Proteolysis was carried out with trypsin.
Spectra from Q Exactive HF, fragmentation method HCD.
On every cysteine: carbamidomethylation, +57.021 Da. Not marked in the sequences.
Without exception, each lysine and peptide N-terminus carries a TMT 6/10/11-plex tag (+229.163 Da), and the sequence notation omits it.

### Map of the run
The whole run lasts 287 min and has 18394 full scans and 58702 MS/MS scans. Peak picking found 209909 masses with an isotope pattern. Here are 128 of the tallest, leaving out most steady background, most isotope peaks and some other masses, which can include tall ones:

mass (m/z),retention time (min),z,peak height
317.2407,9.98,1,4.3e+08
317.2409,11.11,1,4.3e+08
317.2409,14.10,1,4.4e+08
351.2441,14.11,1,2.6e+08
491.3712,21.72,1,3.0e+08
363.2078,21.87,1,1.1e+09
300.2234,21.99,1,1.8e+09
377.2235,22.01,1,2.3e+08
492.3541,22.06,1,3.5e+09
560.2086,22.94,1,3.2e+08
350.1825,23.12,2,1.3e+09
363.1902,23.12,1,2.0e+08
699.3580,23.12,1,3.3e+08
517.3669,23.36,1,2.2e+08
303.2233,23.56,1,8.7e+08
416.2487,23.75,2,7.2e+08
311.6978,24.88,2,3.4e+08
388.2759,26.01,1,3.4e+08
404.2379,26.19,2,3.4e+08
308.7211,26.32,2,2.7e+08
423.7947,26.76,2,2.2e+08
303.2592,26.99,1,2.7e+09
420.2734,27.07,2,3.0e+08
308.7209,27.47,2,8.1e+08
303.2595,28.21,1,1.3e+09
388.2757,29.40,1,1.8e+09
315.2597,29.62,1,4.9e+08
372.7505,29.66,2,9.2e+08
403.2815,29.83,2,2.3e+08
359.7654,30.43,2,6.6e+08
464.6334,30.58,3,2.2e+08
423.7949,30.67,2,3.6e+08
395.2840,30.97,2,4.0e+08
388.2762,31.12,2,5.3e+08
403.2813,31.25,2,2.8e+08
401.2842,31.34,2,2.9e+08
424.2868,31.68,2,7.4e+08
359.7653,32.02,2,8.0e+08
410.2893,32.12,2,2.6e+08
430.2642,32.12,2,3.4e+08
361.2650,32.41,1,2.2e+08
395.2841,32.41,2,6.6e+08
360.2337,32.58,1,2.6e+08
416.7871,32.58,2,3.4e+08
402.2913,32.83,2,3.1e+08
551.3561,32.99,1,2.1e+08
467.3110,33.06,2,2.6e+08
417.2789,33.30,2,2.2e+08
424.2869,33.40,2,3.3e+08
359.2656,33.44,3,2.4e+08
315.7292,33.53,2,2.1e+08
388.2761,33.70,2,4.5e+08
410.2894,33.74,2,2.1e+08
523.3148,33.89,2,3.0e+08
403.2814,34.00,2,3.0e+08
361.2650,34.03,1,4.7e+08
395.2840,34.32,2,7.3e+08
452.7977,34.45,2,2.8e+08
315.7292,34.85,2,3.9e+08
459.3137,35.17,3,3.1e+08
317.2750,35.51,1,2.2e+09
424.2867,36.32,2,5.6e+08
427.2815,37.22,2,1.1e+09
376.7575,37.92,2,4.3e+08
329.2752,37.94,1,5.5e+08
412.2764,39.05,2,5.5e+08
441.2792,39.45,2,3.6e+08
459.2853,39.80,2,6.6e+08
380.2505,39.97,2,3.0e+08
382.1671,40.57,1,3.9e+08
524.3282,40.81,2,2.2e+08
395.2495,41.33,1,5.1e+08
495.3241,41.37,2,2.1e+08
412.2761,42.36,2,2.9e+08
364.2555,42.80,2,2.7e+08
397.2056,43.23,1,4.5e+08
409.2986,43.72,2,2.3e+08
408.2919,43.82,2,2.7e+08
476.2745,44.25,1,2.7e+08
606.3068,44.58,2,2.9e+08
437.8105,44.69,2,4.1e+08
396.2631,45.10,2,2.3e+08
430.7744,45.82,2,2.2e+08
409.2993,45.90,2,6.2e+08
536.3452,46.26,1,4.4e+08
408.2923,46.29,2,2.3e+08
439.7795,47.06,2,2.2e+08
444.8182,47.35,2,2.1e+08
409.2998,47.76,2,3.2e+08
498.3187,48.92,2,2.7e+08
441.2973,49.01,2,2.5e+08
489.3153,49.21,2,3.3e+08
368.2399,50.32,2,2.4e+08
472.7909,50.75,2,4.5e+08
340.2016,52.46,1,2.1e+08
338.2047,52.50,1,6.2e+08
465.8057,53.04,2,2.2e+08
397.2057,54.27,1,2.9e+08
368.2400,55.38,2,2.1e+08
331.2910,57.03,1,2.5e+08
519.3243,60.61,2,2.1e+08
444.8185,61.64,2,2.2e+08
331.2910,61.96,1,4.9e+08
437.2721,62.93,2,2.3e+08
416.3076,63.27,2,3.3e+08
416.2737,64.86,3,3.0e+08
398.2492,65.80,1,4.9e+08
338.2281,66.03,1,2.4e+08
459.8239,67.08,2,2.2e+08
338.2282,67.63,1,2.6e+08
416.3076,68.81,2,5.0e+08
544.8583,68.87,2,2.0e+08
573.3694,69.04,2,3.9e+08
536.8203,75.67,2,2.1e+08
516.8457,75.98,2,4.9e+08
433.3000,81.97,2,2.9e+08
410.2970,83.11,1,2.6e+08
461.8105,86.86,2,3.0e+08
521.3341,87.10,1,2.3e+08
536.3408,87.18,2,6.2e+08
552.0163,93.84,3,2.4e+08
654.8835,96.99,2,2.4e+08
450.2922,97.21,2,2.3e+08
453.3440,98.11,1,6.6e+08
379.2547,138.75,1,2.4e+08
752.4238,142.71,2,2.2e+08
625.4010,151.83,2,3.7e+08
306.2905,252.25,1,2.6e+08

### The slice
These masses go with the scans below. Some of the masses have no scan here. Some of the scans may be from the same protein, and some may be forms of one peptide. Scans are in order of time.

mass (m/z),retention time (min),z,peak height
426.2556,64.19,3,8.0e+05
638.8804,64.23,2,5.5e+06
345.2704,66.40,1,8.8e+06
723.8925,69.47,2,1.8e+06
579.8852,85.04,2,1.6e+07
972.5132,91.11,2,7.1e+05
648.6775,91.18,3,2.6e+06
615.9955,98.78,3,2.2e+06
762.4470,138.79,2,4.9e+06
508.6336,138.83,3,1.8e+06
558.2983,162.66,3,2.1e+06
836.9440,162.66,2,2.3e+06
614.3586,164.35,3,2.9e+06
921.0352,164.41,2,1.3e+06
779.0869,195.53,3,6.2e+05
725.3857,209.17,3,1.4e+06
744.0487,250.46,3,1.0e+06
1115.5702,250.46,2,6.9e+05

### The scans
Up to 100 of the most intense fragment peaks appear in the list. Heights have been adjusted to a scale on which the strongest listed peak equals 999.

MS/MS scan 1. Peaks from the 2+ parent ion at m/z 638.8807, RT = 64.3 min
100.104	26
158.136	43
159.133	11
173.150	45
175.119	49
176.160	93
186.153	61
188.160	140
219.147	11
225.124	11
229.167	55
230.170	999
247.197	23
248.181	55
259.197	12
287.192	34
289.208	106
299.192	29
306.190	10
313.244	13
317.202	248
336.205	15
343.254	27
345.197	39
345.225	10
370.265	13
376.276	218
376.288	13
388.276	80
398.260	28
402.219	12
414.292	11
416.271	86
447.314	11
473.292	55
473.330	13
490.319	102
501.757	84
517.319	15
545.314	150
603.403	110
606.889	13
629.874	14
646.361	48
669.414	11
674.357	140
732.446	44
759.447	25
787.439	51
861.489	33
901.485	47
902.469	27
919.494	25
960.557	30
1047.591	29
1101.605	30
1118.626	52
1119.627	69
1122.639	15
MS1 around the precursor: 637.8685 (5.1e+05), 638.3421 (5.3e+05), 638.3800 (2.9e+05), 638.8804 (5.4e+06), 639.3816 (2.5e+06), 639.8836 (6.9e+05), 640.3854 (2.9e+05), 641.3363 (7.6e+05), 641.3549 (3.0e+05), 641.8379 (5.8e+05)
Candidate: SVEELNK
Confidence in the match: 0.99
Identified fragments: 230.170 tag ion, 289.208 a1, 317.202 b1, 376.276 y1, 388.276 a2, 398.260 b2-H2O, 416.271 b2, 473.292 y2-NH3, 490.319 y2, 517.319 a3, 545.314 b3, 603.403 y3, 629.874 p-H2O(2+), 646.361 a4, 674.357 b4, 732.446 y4, 759.447 a5, 787.439 b5, 861.489 y5, 901.485 b6, 960.557 y6

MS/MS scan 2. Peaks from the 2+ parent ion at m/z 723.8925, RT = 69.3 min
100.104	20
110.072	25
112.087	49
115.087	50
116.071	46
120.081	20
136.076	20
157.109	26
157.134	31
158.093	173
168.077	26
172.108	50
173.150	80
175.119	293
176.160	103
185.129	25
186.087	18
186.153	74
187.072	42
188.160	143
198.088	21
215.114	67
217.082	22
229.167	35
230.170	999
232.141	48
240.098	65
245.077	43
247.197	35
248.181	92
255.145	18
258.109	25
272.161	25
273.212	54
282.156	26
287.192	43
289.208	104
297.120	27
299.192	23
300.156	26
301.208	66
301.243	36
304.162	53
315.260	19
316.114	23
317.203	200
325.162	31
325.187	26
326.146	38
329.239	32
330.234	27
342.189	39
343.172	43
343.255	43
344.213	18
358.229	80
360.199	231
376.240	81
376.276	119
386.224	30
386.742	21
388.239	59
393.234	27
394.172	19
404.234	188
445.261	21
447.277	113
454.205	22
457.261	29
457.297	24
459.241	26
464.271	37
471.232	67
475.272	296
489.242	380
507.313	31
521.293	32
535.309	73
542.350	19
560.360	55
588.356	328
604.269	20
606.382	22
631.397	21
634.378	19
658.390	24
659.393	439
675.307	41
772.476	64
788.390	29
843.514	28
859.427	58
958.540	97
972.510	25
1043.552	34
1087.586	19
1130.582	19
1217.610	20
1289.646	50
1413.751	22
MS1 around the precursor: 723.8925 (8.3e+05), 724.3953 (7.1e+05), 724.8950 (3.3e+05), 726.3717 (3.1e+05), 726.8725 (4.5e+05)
Candidate: SSALAIADEQGR
Confidence in the match: 0.99
Identified fragments: 112.087 Imm-R-NH3, 157.109 y1-H2O, 157.134 internal-AL-CO, 158.093 y1-NH3, 175.119 y1, 185.129 internal-AL, 186.087 internal-QG, 187.072 internal-AD, 215.114 y2-NH3, 217.082 internal-DE-CO, 230.170 tag ion, 232.141 y2, 240.098 internal-EQ-H2O, 245.077 internal-DE, 258.109 internal-EQ, 272.161 internal-SAL, 289.208 a1, 300.156 internal-IAD, 316.114 internal-ADE, 317.203 b1, 342.189 y3-H2O, 343.172 y3-NH3, 360.199 y3, 376.240 a2, 386.224 b2-H2O, 404.234 b2, 447.277 a3, 457.261 b3-H2O, 471.232 y4-H2O, 475.272 b3, 489.242 y4, 560.360 a4, 588.356 b4, 604.269 y5, 631.397 a5, 659.393 b5, 675.307 y6, 772.476 b6, 788.390 y7, 843.514 b7, 859.427 y8, 958.540 b8, 972.510 y9, 1043.552 y10, 1087.586 b9, 1130.582 y11

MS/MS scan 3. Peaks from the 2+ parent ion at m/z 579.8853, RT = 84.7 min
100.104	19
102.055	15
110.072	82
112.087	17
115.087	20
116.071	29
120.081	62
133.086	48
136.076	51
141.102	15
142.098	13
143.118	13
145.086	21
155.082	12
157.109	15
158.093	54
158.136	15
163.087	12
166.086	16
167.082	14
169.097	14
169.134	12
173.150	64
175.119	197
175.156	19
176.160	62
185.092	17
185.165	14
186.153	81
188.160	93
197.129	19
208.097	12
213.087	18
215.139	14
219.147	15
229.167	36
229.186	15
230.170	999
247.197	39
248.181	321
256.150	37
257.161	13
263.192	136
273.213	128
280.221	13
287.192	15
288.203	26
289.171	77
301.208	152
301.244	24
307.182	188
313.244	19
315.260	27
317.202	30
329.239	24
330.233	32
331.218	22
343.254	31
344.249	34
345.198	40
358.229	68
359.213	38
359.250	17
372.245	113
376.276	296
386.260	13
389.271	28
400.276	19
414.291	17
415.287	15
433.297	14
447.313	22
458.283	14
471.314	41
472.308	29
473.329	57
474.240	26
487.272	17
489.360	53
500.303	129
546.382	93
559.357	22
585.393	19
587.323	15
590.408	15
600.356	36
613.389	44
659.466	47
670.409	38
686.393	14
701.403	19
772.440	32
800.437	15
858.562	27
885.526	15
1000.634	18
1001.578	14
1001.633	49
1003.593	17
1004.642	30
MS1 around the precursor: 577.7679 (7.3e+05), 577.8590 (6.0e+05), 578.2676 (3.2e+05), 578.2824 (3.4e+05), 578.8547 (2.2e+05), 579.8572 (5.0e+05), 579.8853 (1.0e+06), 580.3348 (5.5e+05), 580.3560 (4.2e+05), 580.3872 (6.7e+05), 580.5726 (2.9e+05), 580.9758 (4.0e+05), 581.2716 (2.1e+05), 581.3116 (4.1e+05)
Candidate: AAQLGLK
Confidence in the match: 0.70
Identified fragments: 230.170 tag ion, 273.213 a1, 301.208 b1, 330.233 y4(2+), 344.249 a2, 359.250 y1-NH3, 372.245 b2, 376.276 y1, 472.308 a3, 489.360 y2, 500.303 b3, 546.382 y3, 585.393 a4, 613.389 b4, 659.466 y4, 670.409 b5, 858.562 y6

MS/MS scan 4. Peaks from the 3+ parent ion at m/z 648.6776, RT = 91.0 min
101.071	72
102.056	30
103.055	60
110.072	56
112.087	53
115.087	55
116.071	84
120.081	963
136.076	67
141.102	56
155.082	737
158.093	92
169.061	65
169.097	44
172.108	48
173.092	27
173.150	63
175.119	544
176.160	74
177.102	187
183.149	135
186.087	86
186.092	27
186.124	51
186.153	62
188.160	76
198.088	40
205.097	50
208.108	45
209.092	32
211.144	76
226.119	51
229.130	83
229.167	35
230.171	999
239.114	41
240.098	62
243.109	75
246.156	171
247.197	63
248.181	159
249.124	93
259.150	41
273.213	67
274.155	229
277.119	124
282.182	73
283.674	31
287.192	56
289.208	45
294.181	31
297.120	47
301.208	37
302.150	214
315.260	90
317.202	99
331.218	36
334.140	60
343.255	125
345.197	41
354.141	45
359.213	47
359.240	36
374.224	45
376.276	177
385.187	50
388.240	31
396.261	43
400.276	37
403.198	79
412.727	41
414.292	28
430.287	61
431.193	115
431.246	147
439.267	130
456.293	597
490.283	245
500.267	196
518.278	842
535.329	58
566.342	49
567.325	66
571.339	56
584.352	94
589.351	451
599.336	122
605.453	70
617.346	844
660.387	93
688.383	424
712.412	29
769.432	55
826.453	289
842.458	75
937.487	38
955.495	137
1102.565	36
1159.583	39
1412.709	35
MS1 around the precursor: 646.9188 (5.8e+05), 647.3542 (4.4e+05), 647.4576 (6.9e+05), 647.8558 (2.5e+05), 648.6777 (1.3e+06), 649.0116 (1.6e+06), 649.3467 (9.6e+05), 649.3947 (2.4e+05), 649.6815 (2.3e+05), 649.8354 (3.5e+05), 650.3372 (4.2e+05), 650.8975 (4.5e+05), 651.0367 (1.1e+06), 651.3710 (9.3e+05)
Candidate: SGGSVAPGFEGGQQPLAR
Confidence in the match: 0.99
Identified fragments: 101.071 Imm-Q, 102.056 Imm-E, 112.087 Imm-R-NH3, 120.081 Imm-F, 141.102 internal-AP-CO, 155.082 internal-PG, 158.093 y1-NH3, 169.097 internal-AP, 175.119 y1, 177.102 internal-GF-CO, 183.149 internal-PL-CO, 186.087 internal-GQ, 205.097 internal-GF, 211.144 internal-PL, 226.119 internal-QP, 229.130 y2-NH3, 230.171 tag ion, 243.109 internal-GGQ, 246.156 y2, 249.124 internal-FE-CO, 277.119 internal-FE, 282.182 internal-PLA, 289.208 a1, 302.150 internal-PGF, 317.202 b1, 334.140 internal-GFE, 359.240 y3, 374.224 b2, 431.193 internal-PGFE, 431.246 b3, 439.267 y4-NH3, 456.293 y4, 490.283 a4, 500.267 b4-H2O, 518.278 b4, 567.325 y5-NH3, 584.352 y5, 589.351 a5, 599.336 b5-H2O, 617.346 b5, 660.387 a6, 688.383 b6, 712.412 y6, 769.432 y7, 826.453 y8, 842.458 b8, 937.487 y9-H2O, 955.495 y9, 1102.565 y10, 1159.583 y11

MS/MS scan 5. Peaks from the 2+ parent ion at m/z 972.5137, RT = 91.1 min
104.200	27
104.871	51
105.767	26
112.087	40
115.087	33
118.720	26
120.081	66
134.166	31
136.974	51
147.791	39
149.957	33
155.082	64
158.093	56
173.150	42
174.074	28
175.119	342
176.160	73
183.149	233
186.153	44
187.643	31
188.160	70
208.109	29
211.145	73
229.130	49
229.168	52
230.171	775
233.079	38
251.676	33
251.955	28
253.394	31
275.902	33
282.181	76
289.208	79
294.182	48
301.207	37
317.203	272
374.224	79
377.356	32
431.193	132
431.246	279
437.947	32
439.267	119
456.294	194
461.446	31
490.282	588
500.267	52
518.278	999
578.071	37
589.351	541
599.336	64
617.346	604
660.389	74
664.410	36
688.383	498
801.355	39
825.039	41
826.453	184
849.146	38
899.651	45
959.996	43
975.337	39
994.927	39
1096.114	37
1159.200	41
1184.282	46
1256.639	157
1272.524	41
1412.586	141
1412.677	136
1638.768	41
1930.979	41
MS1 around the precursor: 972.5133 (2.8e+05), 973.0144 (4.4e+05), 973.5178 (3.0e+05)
Same neutral mass as scan 4, in a different charge state and at about the same time. The peaks in common include that scan's b2, b3, b4, b5, b6, y1, y4 and y8.
Candidate: SGGSVAPGFEGGQQPLAR
Confidence in the match: 0.99
Identified fragments: 112.087 Imm-R-NH3, 120.081 Imm-F, 155.082 internal-PG, 158.093 y1-NH3, 175.119 y1, 183.149 internal-PL-CO, 211.145 internal-PL, 229.130 y2-NH3, 230.171 tag ion, 282.181 internal-PLA, 289.208 a1, 317.203 b1, 374.224 b2, 431.193 internal-PGFE, 431.246 b3, 439.267 y4-NH3, 456.294 y4, 490.282 a4, 500.267 b4-H2O, 518.278 b4, 589.351 a5, 599.336 b5-H2O, 617.346 b5, 660.389 a6, 688.383 b6, 826.453 y8, 1256.639 y12

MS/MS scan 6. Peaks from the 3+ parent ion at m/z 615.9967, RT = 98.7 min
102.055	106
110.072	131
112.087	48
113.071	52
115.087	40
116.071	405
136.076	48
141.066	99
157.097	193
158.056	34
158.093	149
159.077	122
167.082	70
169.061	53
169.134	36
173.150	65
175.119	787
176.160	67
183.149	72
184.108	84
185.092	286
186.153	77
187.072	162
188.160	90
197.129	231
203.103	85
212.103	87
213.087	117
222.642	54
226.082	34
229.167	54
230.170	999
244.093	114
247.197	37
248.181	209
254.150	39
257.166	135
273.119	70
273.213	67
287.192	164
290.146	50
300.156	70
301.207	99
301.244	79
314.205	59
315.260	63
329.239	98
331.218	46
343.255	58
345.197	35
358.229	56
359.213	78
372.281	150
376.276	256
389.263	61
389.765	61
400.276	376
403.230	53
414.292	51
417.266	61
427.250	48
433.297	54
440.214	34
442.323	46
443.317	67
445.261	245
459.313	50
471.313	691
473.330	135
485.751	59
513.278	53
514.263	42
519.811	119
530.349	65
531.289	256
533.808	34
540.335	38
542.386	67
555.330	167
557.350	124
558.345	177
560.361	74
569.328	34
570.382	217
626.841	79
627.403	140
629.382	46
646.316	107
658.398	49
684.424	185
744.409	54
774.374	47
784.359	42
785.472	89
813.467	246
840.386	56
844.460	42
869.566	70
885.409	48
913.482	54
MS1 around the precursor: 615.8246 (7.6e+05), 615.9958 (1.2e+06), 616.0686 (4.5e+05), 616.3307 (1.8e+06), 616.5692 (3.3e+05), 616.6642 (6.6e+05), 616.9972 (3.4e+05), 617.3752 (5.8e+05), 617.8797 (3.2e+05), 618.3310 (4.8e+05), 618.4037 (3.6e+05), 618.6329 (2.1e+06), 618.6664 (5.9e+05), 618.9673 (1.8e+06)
Candidate: GLAVGGELMGAEQIDR isolated at M+1
Confidence in the match: 0.99
Identified fragments: 102.055 Imm-E, 112.087 Imm-R-NH3, 158.093 y1-NH3, 175.119 y1, 226.082 internal-GGE-H2O, 230.170 tag ion, 244.093 internal-GGE, 273.119 y2-NH3, 287.192 b1, 290.146 y2, 300.156 internal-GEL, 372.281 a2, 400.276 b2, 403.230 y3, 443.317 a3, 471.313 b3, 513.278 y4-H2O, 514.263 y4-NH3, 531.289 y4, 542.386 a4, 570.382 b4, 627.403 b5, 684.424 b6, 785.472 a7, 813.467 b7

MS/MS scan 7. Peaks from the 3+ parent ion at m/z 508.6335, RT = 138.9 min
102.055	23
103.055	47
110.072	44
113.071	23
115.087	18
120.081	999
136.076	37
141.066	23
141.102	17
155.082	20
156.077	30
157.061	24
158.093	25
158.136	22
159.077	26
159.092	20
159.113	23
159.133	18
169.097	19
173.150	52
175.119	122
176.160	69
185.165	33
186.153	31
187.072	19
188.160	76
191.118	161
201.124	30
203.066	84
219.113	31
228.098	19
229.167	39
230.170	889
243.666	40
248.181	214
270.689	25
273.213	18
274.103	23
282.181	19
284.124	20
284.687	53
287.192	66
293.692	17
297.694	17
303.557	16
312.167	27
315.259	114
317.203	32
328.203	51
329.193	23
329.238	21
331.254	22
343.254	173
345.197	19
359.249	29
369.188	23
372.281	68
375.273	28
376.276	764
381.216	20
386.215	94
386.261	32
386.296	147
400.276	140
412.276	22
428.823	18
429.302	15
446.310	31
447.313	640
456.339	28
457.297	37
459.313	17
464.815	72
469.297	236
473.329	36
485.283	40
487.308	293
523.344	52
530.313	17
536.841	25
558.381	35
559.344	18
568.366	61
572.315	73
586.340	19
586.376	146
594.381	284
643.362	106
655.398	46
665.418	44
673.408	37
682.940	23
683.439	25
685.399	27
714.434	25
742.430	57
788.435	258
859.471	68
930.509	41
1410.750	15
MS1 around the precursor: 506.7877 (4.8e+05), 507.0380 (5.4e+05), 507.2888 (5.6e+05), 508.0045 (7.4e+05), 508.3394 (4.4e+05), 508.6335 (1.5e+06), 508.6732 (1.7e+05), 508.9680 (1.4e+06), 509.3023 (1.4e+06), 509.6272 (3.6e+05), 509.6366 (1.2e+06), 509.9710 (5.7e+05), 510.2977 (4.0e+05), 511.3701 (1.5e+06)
Candidate: GISVSDAAFAK
Confidence in the match: 0.99
Identified fragments: 120.081 Imm-F, 159.077 internal-DA-CO, 187.072 internal-DA, 191.118 internal-AF-CO, 201.124 internal-IS, 203.066 internal-SD, 219.113 internal-AF, 230.170 tag ion, 274.103 internal-SDA, 287.192 b1, 297.694 y3(2+), 359.249 y1-NH3, 372.281 a2, 376.276 y1, 400.276 b2, 429.302 y2-H2O, 447.313 y2, 459.313 a3, 469.297 b3-H2O, 487.308 b3, 558.381 a4, 568.366 b4-H2O, 586.376 b4, 594.381 y3, 655.398 b5-H2O, 665.418 y4, 673.408 b5, 788.435 b6, 859.471 b7, 930.509 b8
Another precursor seems to contribute: LNEGVVISVGPGR [z=3] - 175.119 y1, 329.193 y3, 386.215 y4, 457.297 b2, 485.283 y5, 572.315 y6, 586.340 b3, 643.362 b4, 685.399 y7, 742.430 b5

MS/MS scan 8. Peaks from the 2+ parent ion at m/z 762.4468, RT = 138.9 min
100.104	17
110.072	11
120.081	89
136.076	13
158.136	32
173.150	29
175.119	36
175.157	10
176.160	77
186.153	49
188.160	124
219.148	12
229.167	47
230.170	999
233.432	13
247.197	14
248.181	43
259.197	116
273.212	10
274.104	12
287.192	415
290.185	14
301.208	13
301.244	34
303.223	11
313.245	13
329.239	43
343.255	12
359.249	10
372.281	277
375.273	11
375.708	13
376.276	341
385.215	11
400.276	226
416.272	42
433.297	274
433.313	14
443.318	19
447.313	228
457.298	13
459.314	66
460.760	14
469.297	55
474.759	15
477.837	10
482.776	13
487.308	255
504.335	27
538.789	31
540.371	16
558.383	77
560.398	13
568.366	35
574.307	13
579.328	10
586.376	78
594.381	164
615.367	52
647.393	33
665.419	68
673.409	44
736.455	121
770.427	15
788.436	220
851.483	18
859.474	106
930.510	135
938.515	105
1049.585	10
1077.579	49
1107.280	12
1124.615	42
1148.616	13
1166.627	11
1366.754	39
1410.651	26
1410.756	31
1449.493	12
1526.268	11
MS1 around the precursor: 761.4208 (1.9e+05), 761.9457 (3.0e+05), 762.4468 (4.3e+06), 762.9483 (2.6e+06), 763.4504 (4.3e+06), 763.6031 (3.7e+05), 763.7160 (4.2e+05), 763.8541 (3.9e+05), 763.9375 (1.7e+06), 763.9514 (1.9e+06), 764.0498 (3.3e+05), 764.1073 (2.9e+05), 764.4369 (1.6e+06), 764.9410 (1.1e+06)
Same neutral mass as scan 7, in a different charge state and at about the same time. Shared peaks include scan 7's b5, b6, b7, b8, y1, y2, y3 and y4.
Candidate: GISVSDAAFAK
Confidence in the match: 0.99
Identified fragments: 120.081 Imm-F, 230.170 tag ion, 259.197 a1, 274.104 internal-SDA, 287.192 b1, 359.249 y1-NH3, 372.281 a2, 376.276 y1, 400.276 b2, 447.313 y2, 459.314 a3, 460.760 y7-H2O(2+), 469.297 b3-H2O, 487.308 b3, 558.383 a4, 568.366 b4-H2O, 586.376 b4, 594.381 y3, 665.419 y4, 673.409 b5, 736.455 y5, 770.427 b6-H2O, 788.436 b6, 851.483 y6, 859.474 b7, 930.510 b8, 938.515 y7, 1049.585 a9, 1077.579 b9, 1124.615 y9, 1148.616 b10

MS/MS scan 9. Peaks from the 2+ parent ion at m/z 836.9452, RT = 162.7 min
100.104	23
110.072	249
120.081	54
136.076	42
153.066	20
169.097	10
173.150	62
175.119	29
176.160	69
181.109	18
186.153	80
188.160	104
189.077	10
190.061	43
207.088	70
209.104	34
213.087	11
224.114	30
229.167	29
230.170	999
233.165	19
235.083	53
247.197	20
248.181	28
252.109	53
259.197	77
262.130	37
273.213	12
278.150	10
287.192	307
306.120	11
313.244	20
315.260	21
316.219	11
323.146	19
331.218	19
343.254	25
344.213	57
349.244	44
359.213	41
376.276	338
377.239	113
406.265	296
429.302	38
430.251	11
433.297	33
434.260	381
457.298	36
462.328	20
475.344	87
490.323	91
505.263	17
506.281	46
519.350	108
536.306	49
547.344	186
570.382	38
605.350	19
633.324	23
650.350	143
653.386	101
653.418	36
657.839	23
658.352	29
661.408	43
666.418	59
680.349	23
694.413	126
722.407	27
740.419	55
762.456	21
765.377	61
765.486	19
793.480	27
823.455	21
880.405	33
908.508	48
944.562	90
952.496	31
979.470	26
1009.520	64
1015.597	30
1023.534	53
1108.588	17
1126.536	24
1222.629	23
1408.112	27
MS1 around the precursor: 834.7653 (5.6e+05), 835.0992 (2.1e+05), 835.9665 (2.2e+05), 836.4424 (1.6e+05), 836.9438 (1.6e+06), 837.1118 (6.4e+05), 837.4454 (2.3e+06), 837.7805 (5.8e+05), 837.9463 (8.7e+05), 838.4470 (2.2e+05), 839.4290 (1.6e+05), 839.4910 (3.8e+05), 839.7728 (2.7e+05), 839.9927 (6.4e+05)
Candidate: GFIFVDDNCK
Confidence in the match: 0.99
Identified fragments: 120.081 Imm-F, 230.170 tag ion, 259.197 a1, 287.192 b1, 376.276 y1, 406.265 a2, 434.260 b2, 519.350 a3, 536.306 y2, 547.344 b3, 633.324 y3-NH3, 650.350 y3, 666.418 a4, 694.413 b4, 765.377 y4, 765.486 a5, 793.480 b5, 880.405 y5, 908.508 b6, 979.470 y6, 1023.534 b7, 1126.536 y7

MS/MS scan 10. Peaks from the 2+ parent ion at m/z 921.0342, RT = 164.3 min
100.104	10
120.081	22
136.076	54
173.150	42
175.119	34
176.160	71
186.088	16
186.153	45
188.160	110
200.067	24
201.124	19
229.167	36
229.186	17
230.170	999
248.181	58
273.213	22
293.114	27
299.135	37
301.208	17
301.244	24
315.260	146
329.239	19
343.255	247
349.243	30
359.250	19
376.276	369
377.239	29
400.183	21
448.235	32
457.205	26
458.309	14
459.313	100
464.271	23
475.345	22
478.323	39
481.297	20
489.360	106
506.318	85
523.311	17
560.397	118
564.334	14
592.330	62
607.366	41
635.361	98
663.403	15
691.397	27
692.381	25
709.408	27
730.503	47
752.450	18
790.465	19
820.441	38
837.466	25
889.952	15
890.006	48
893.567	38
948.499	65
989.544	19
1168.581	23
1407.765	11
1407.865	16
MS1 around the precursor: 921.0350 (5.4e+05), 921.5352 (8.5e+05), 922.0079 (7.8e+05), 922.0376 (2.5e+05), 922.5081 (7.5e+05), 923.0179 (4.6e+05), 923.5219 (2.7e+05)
Candidate: LYEGQQYGIALK
Confidence in the match: 0.99
Identified fragments: 136.076 Imm-Y, 186.088 internal-GQ, 230.170 tag ion, 293.114 internal-YE, 315.260 a1, 343.255 b1, 359.250 y1-NH3, 376.276 y1, 478.323 a2, 489.360 y2, 506.318 b2, 560.397 y3, 607.366 a3, 635.361 b3, 692.381 b4, 730.503 y5, 820.441 b5, 893.567 y6, 948.499 b6, 1168.581 b8

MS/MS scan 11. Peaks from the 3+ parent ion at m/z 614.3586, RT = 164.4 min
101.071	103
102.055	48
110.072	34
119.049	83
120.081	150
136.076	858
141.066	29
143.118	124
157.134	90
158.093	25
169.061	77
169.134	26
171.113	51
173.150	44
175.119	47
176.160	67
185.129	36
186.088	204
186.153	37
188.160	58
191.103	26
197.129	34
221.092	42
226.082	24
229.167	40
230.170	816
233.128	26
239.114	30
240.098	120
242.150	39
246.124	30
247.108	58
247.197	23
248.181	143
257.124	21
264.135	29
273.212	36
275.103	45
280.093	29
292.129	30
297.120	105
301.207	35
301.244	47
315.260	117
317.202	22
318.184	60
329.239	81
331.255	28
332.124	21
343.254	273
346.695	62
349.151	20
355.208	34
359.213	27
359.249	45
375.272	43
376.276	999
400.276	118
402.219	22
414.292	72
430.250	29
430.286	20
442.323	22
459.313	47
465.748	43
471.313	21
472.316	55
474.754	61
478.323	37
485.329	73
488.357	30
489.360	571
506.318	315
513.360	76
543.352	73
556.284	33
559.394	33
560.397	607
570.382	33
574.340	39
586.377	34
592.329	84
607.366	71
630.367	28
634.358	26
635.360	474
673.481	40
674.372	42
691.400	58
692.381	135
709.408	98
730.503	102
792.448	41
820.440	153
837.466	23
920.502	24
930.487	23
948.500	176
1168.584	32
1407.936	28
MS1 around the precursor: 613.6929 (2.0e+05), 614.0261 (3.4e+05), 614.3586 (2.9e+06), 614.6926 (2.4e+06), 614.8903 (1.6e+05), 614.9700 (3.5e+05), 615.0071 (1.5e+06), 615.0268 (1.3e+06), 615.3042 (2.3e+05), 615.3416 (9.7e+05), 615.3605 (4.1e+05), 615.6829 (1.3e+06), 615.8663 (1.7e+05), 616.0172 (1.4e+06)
Same neutral mass as scan 10, in a different charge state and at about the same time. Shared peaks include that scan's b4, b5, b6, b8, y1, y2, y3 and y5.
Candidate: LYEGQQYGIALK
Confidence in the match: 0.99
Identified fragments: 101.071 Imm-Q, 102.055 Imm-E, 136.076 Imm-Y, 143.118 internal-GI-CO, 157.134 internal-IA-CO, 158.093 internal-GQ-CO, 171.113 internal-GI, 185.129 internal-IA, 186.088 internal-GQ, 221.092 internal-YG, 230.170 tag ion, 242.150 internal-GIA, 257.124 internal-QQ, 264.135 internal-QY-CO, 292.129 internal-QY, 315.260 a1, 343.254 b1, 349.151 internal-QYG, 359.249 y1-NH3, 376.276 y1, 478.323 a2, 489.360 y2, 506.318 b2, 560.397 y3, 607.366 a3, 635.360 b3, 673.481 y4, 674.372 b4-H2O, 692.381 b4, 730.503 y5, 792.448 a5, 820.440 b5, 920.502 a6, 930.487 b6-H2O, 948.500 b6, 1168.584 b8

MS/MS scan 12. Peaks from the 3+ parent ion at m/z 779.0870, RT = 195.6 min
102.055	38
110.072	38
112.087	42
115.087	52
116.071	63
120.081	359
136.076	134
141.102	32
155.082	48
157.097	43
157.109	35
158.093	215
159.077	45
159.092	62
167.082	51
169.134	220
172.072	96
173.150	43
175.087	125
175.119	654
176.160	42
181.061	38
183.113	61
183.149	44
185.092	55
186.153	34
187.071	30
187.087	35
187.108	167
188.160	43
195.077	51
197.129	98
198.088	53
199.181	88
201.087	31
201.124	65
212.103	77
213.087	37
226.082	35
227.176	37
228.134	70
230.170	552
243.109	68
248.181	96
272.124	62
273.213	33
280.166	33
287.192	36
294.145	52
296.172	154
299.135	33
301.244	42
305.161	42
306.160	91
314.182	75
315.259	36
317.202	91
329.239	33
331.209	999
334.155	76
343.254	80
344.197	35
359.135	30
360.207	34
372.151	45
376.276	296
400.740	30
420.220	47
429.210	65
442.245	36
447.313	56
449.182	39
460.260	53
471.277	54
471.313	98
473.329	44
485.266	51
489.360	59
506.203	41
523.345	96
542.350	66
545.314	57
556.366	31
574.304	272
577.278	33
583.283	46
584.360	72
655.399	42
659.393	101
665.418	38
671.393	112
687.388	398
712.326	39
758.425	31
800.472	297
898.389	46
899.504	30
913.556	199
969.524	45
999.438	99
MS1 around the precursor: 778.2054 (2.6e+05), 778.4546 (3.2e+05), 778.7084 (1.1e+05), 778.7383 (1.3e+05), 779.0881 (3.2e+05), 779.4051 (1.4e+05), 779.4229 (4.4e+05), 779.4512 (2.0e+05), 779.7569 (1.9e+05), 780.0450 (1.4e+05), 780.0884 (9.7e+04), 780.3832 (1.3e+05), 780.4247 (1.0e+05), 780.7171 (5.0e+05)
Candidate: TENLLLVNPITGEEYSASR
Confidence in the match: 0.99
Identified fragments: 102.055 Imm-E, 112.087 Imm-R-NH3, 136.076 Imm-Y, 157.109 y1-H2O, 158.093 y1-NH3, 175.119 y1, 230.170 tag ion, 420.220 y4, 442.245 b2-H2O, 460.260 b2, 574.304 b3, 583.283 y5, 659.393 a4, 687.388 b4, 712.326 y6, 800.472 b5, 898.389 y8, 913.556 b6, 999.438 y9

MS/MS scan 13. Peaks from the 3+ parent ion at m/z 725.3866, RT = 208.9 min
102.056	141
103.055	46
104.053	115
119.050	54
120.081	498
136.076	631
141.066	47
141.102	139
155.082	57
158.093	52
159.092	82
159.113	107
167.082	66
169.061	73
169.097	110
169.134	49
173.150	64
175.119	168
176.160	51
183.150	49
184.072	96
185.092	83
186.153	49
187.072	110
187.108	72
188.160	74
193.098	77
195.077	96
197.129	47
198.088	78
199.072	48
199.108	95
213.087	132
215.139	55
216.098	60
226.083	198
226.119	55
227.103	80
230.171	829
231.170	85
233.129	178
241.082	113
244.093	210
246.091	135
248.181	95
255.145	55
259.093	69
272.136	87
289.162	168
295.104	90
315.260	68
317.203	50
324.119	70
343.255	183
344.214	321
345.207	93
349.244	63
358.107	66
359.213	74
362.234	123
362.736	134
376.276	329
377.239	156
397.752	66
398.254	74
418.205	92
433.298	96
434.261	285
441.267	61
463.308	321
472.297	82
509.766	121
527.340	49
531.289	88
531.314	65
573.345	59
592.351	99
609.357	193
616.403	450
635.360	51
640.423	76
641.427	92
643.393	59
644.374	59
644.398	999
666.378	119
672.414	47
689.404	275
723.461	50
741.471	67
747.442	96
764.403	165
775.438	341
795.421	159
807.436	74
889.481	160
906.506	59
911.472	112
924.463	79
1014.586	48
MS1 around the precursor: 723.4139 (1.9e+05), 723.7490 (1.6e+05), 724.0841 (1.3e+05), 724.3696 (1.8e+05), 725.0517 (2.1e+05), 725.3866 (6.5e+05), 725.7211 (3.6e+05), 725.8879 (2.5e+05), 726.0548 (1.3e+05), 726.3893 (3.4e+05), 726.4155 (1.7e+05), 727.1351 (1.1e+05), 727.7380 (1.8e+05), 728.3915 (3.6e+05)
Candidate: NPPAGEEETLVYLLENR isolated at M+1
Confidence in the match: 0.99
Identified fragments: 102.056 Imm-E, 136.076 Imm-Y, 158.093 y1-NH3, 175.119 y1, 230.171 tag ion, 272.136 y2-NH3, 289.162 y2, 344.214 b1, 418.205 y3, 441.267 b2, 531.289 y4, 609.357 b4, 644.374 y5, 666.378 b5, 795.421 b6, 807.436 y6, 889.481 y7-NH3, 906.506 y7, 924.463 b7

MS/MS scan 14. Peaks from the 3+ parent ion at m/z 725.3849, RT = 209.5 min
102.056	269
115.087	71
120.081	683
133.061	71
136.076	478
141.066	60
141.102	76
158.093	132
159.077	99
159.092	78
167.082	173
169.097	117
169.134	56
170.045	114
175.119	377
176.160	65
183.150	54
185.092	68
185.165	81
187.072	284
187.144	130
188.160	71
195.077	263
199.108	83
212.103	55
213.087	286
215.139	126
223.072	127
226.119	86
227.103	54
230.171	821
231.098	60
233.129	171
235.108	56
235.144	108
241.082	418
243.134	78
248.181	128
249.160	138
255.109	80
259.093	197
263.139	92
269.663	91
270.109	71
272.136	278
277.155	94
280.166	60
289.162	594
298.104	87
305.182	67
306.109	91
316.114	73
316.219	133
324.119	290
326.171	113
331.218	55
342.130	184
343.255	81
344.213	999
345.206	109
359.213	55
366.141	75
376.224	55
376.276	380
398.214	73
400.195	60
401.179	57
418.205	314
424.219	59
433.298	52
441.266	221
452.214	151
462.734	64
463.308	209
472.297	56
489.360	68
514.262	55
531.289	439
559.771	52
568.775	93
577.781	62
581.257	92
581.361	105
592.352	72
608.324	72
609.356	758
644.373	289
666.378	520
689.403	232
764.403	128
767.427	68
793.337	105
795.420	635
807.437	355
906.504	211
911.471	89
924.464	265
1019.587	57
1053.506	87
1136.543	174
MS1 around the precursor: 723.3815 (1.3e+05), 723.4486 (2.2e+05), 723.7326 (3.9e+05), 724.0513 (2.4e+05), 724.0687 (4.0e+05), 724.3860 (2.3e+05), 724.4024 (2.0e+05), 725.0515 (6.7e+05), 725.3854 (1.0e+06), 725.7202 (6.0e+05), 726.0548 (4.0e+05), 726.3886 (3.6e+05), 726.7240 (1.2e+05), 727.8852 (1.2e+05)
Candidate: NPPAGEEETLVYLLENR isolated at M+1
Confidence in the match: 0.99
Identified fragments: 102.056 Imm-E, 136.076 Imm-Y, 141.102 internal-PA-CO, 158.093 y1-NH3, 159.077 internal-GE-CO, 169.097 internal-PA, 175.119 y1, 187.072 internal-GE, 187.144 internal-TL-CO, 213.087 internal-ET-H2O, 215.139 internal-TL, 226.119 internal-PAG, 230.171 tag ion, 231.098 internal-ET, 235.144 internal-VY-CO, 241.082 internal-EE-H2O, 243.134 internal-LE, 249.160 internal-YL-CO, 259.093 internal-EE, 263.139 internal-VY, 272.136 y2-NH3, 277.155 internal-YL, 289.162 y2, 298.104 internal-GEE-H2O, 316.114 internal-GEE, 316.219 a1, 344.213 b1, 376.224 internal-LVY, 400.195 y3-H2O, 401.179 y3-NH3, 418.205 y3, 441.266 b2, 452.214 internal-PPAGE, 514.262 y4-NH3, 531.289 y4, 581.257 internal-PPAGEE, 581.361 a4, 609.356 b4, 644.373 y5, 666.378 b5, 767.427 a6, 795.420 b6, 807.437 y6, 906.504 y7, 924.464 b7, 1019.587 y8, 1053.506 b8, 1136.543 b9-H2O

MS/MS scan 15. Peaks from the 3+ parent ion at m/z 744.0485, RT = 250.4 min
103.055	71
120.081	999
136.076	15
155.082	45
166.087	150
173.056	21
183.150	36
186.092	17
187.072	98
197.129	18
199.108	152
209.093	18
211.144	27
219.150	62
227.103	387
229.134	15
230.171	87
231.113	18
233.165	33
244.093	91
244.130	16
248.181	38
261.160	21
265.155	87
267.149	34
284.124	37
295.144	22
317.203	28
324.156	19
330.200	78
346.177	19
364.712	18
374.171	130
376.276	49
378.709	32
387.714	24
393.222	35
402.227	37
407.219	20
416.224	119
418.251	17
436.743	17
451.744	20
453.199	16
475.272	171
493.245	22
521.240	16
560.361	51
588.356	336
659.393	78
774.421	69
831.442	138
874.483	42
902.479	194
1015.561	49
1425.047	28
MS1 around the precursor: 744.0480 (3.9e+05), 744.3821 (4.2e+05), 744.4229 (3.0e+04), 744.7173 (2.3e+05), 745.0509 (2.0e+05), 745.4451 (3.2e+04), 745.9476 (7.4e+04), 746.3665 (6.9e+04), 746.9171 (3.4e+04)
Candidate: STGIADGALFGPEPEFFVF
Confidence in the match: 0.99
Identified fragments: 120.081 Imm-F, 155.082 internal-GP, 166.087 y1, 173.056 internal-DG, 187.072 internal-AD, 199.108 internal-PE-CO, 209.093 internal-PE-H2O, 227.103 internal-PE, 230.171 tag ion, 233.165 internal-LF-CO, 244.093 internal-ADG, 261.160 internal-LF, 265.155 y2, 267.149 internal-FF-CO, 284.124 internal-GPE, 295.144 internal-FF, 317.203 b1, 324.156 internal-PEP, 374.171 internal-PEF, 418.251 b2, 453.199 internal-PEPE, 475.272 b3, 521.240 internal-PEFF, 560.361 a4, 588.356 b4, 659.393 b5, 774.421 b6, 831.442 b7, 874.483 a8, 902.479 b8, 1015.561 b9

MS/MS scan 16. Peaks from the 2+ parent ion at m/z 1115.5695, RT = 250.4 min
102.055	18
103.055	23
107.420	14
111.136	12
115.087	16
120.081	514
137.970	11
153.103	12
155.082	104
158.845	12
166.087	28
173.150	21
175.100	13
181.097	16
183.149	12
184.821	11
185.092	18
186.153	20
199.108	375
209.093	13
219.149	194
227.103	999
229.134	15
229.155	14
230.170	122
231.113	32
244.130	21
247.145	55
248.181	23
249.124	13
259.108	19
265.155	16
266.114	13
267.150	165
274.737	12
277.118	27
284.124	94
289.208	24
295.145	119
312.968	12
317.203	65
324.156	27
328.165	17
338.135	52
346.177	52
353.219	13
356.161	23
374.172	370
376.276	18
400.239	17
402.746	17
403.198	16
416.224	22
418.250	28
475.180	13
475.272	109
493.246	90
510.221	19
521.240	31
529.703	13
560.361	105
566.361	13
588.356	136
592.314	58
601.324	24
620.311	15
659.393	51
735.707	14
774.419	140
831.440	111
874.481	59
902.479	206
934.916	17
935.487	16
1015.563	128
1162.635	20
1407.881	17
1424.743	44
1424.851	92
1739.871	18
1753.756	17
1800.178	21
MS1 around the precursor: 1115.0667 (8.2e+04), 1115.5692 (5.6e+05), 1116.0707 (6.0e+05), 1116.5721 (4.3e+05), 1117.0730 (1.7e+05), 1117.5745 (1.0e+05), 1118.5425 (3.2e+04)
Same neutral mass as scan 15, at another charge and at about the same time. Recurring here: scan 15's b4, b5, b6, b7, b8, b9, y1 and y2.
Candidate: STGIADGALFGPEPEFFVF
Confidence in the match: 0.99
Identified fragments: 102.055 Imm-E, 120.081 Imm-F, 166.087 y1, 230.170 tag ion, 247.145 y2-H2O, 265.155 y2, 266.114 internal-GPE-H2O, 284.124 internal-GPE, 289.208 a1, 317.203 b1, 324.156 internal-PEP, 356.161 internal-PEF-H2O, 374.172 internal-PEF, 400.239 b2-H2O, 418.250 b2, 475.272 b3, 521.240 internal-PEFF, 560.361 a4, 588.356 b4, 620.311 internal-PEFFV, 659.393 b5, 774.419 b6, 831.440 b7, 874.481 a8, 902.479 b8, 1015.563 b9, 1162.635 b10

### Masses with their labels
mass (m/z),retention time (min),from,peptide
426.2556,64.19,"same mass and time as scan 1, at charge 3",SVEELNK
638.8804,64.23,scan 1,SVEELNK
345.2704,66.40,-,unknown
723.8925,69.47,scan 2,SSALAIADEQGR
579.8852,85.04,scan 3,AAQLGLK (uncertain)
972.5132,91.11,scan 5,SGGSVAPGFEGGQQPLAR
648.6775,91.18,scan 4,SGGSVAPGFEGGQQPLAR
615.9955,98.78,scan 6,GLAVGGELMGAEQIDR isolated at M+1
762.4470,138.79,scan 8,GISVSDAAFAK
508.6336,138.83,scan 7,GISVSDAAFAK
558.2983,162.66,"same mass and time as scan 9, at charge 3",GFIFVDDNCK
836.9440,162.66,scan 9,GFIFVDDNCK
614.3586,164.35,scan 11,LYEGQQYGIALK
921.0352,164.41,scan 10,LYEGQQYGIALK
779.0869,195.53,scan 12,TENLLLVNPITGEEYSASR
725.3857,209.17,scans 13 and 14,NPPAGEEETLVYLLENR isolated at M+1
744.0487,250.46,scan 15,STGIADGALFGPEPEFFVF
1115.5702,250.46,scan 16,STGIADGALFGPEPEFFVF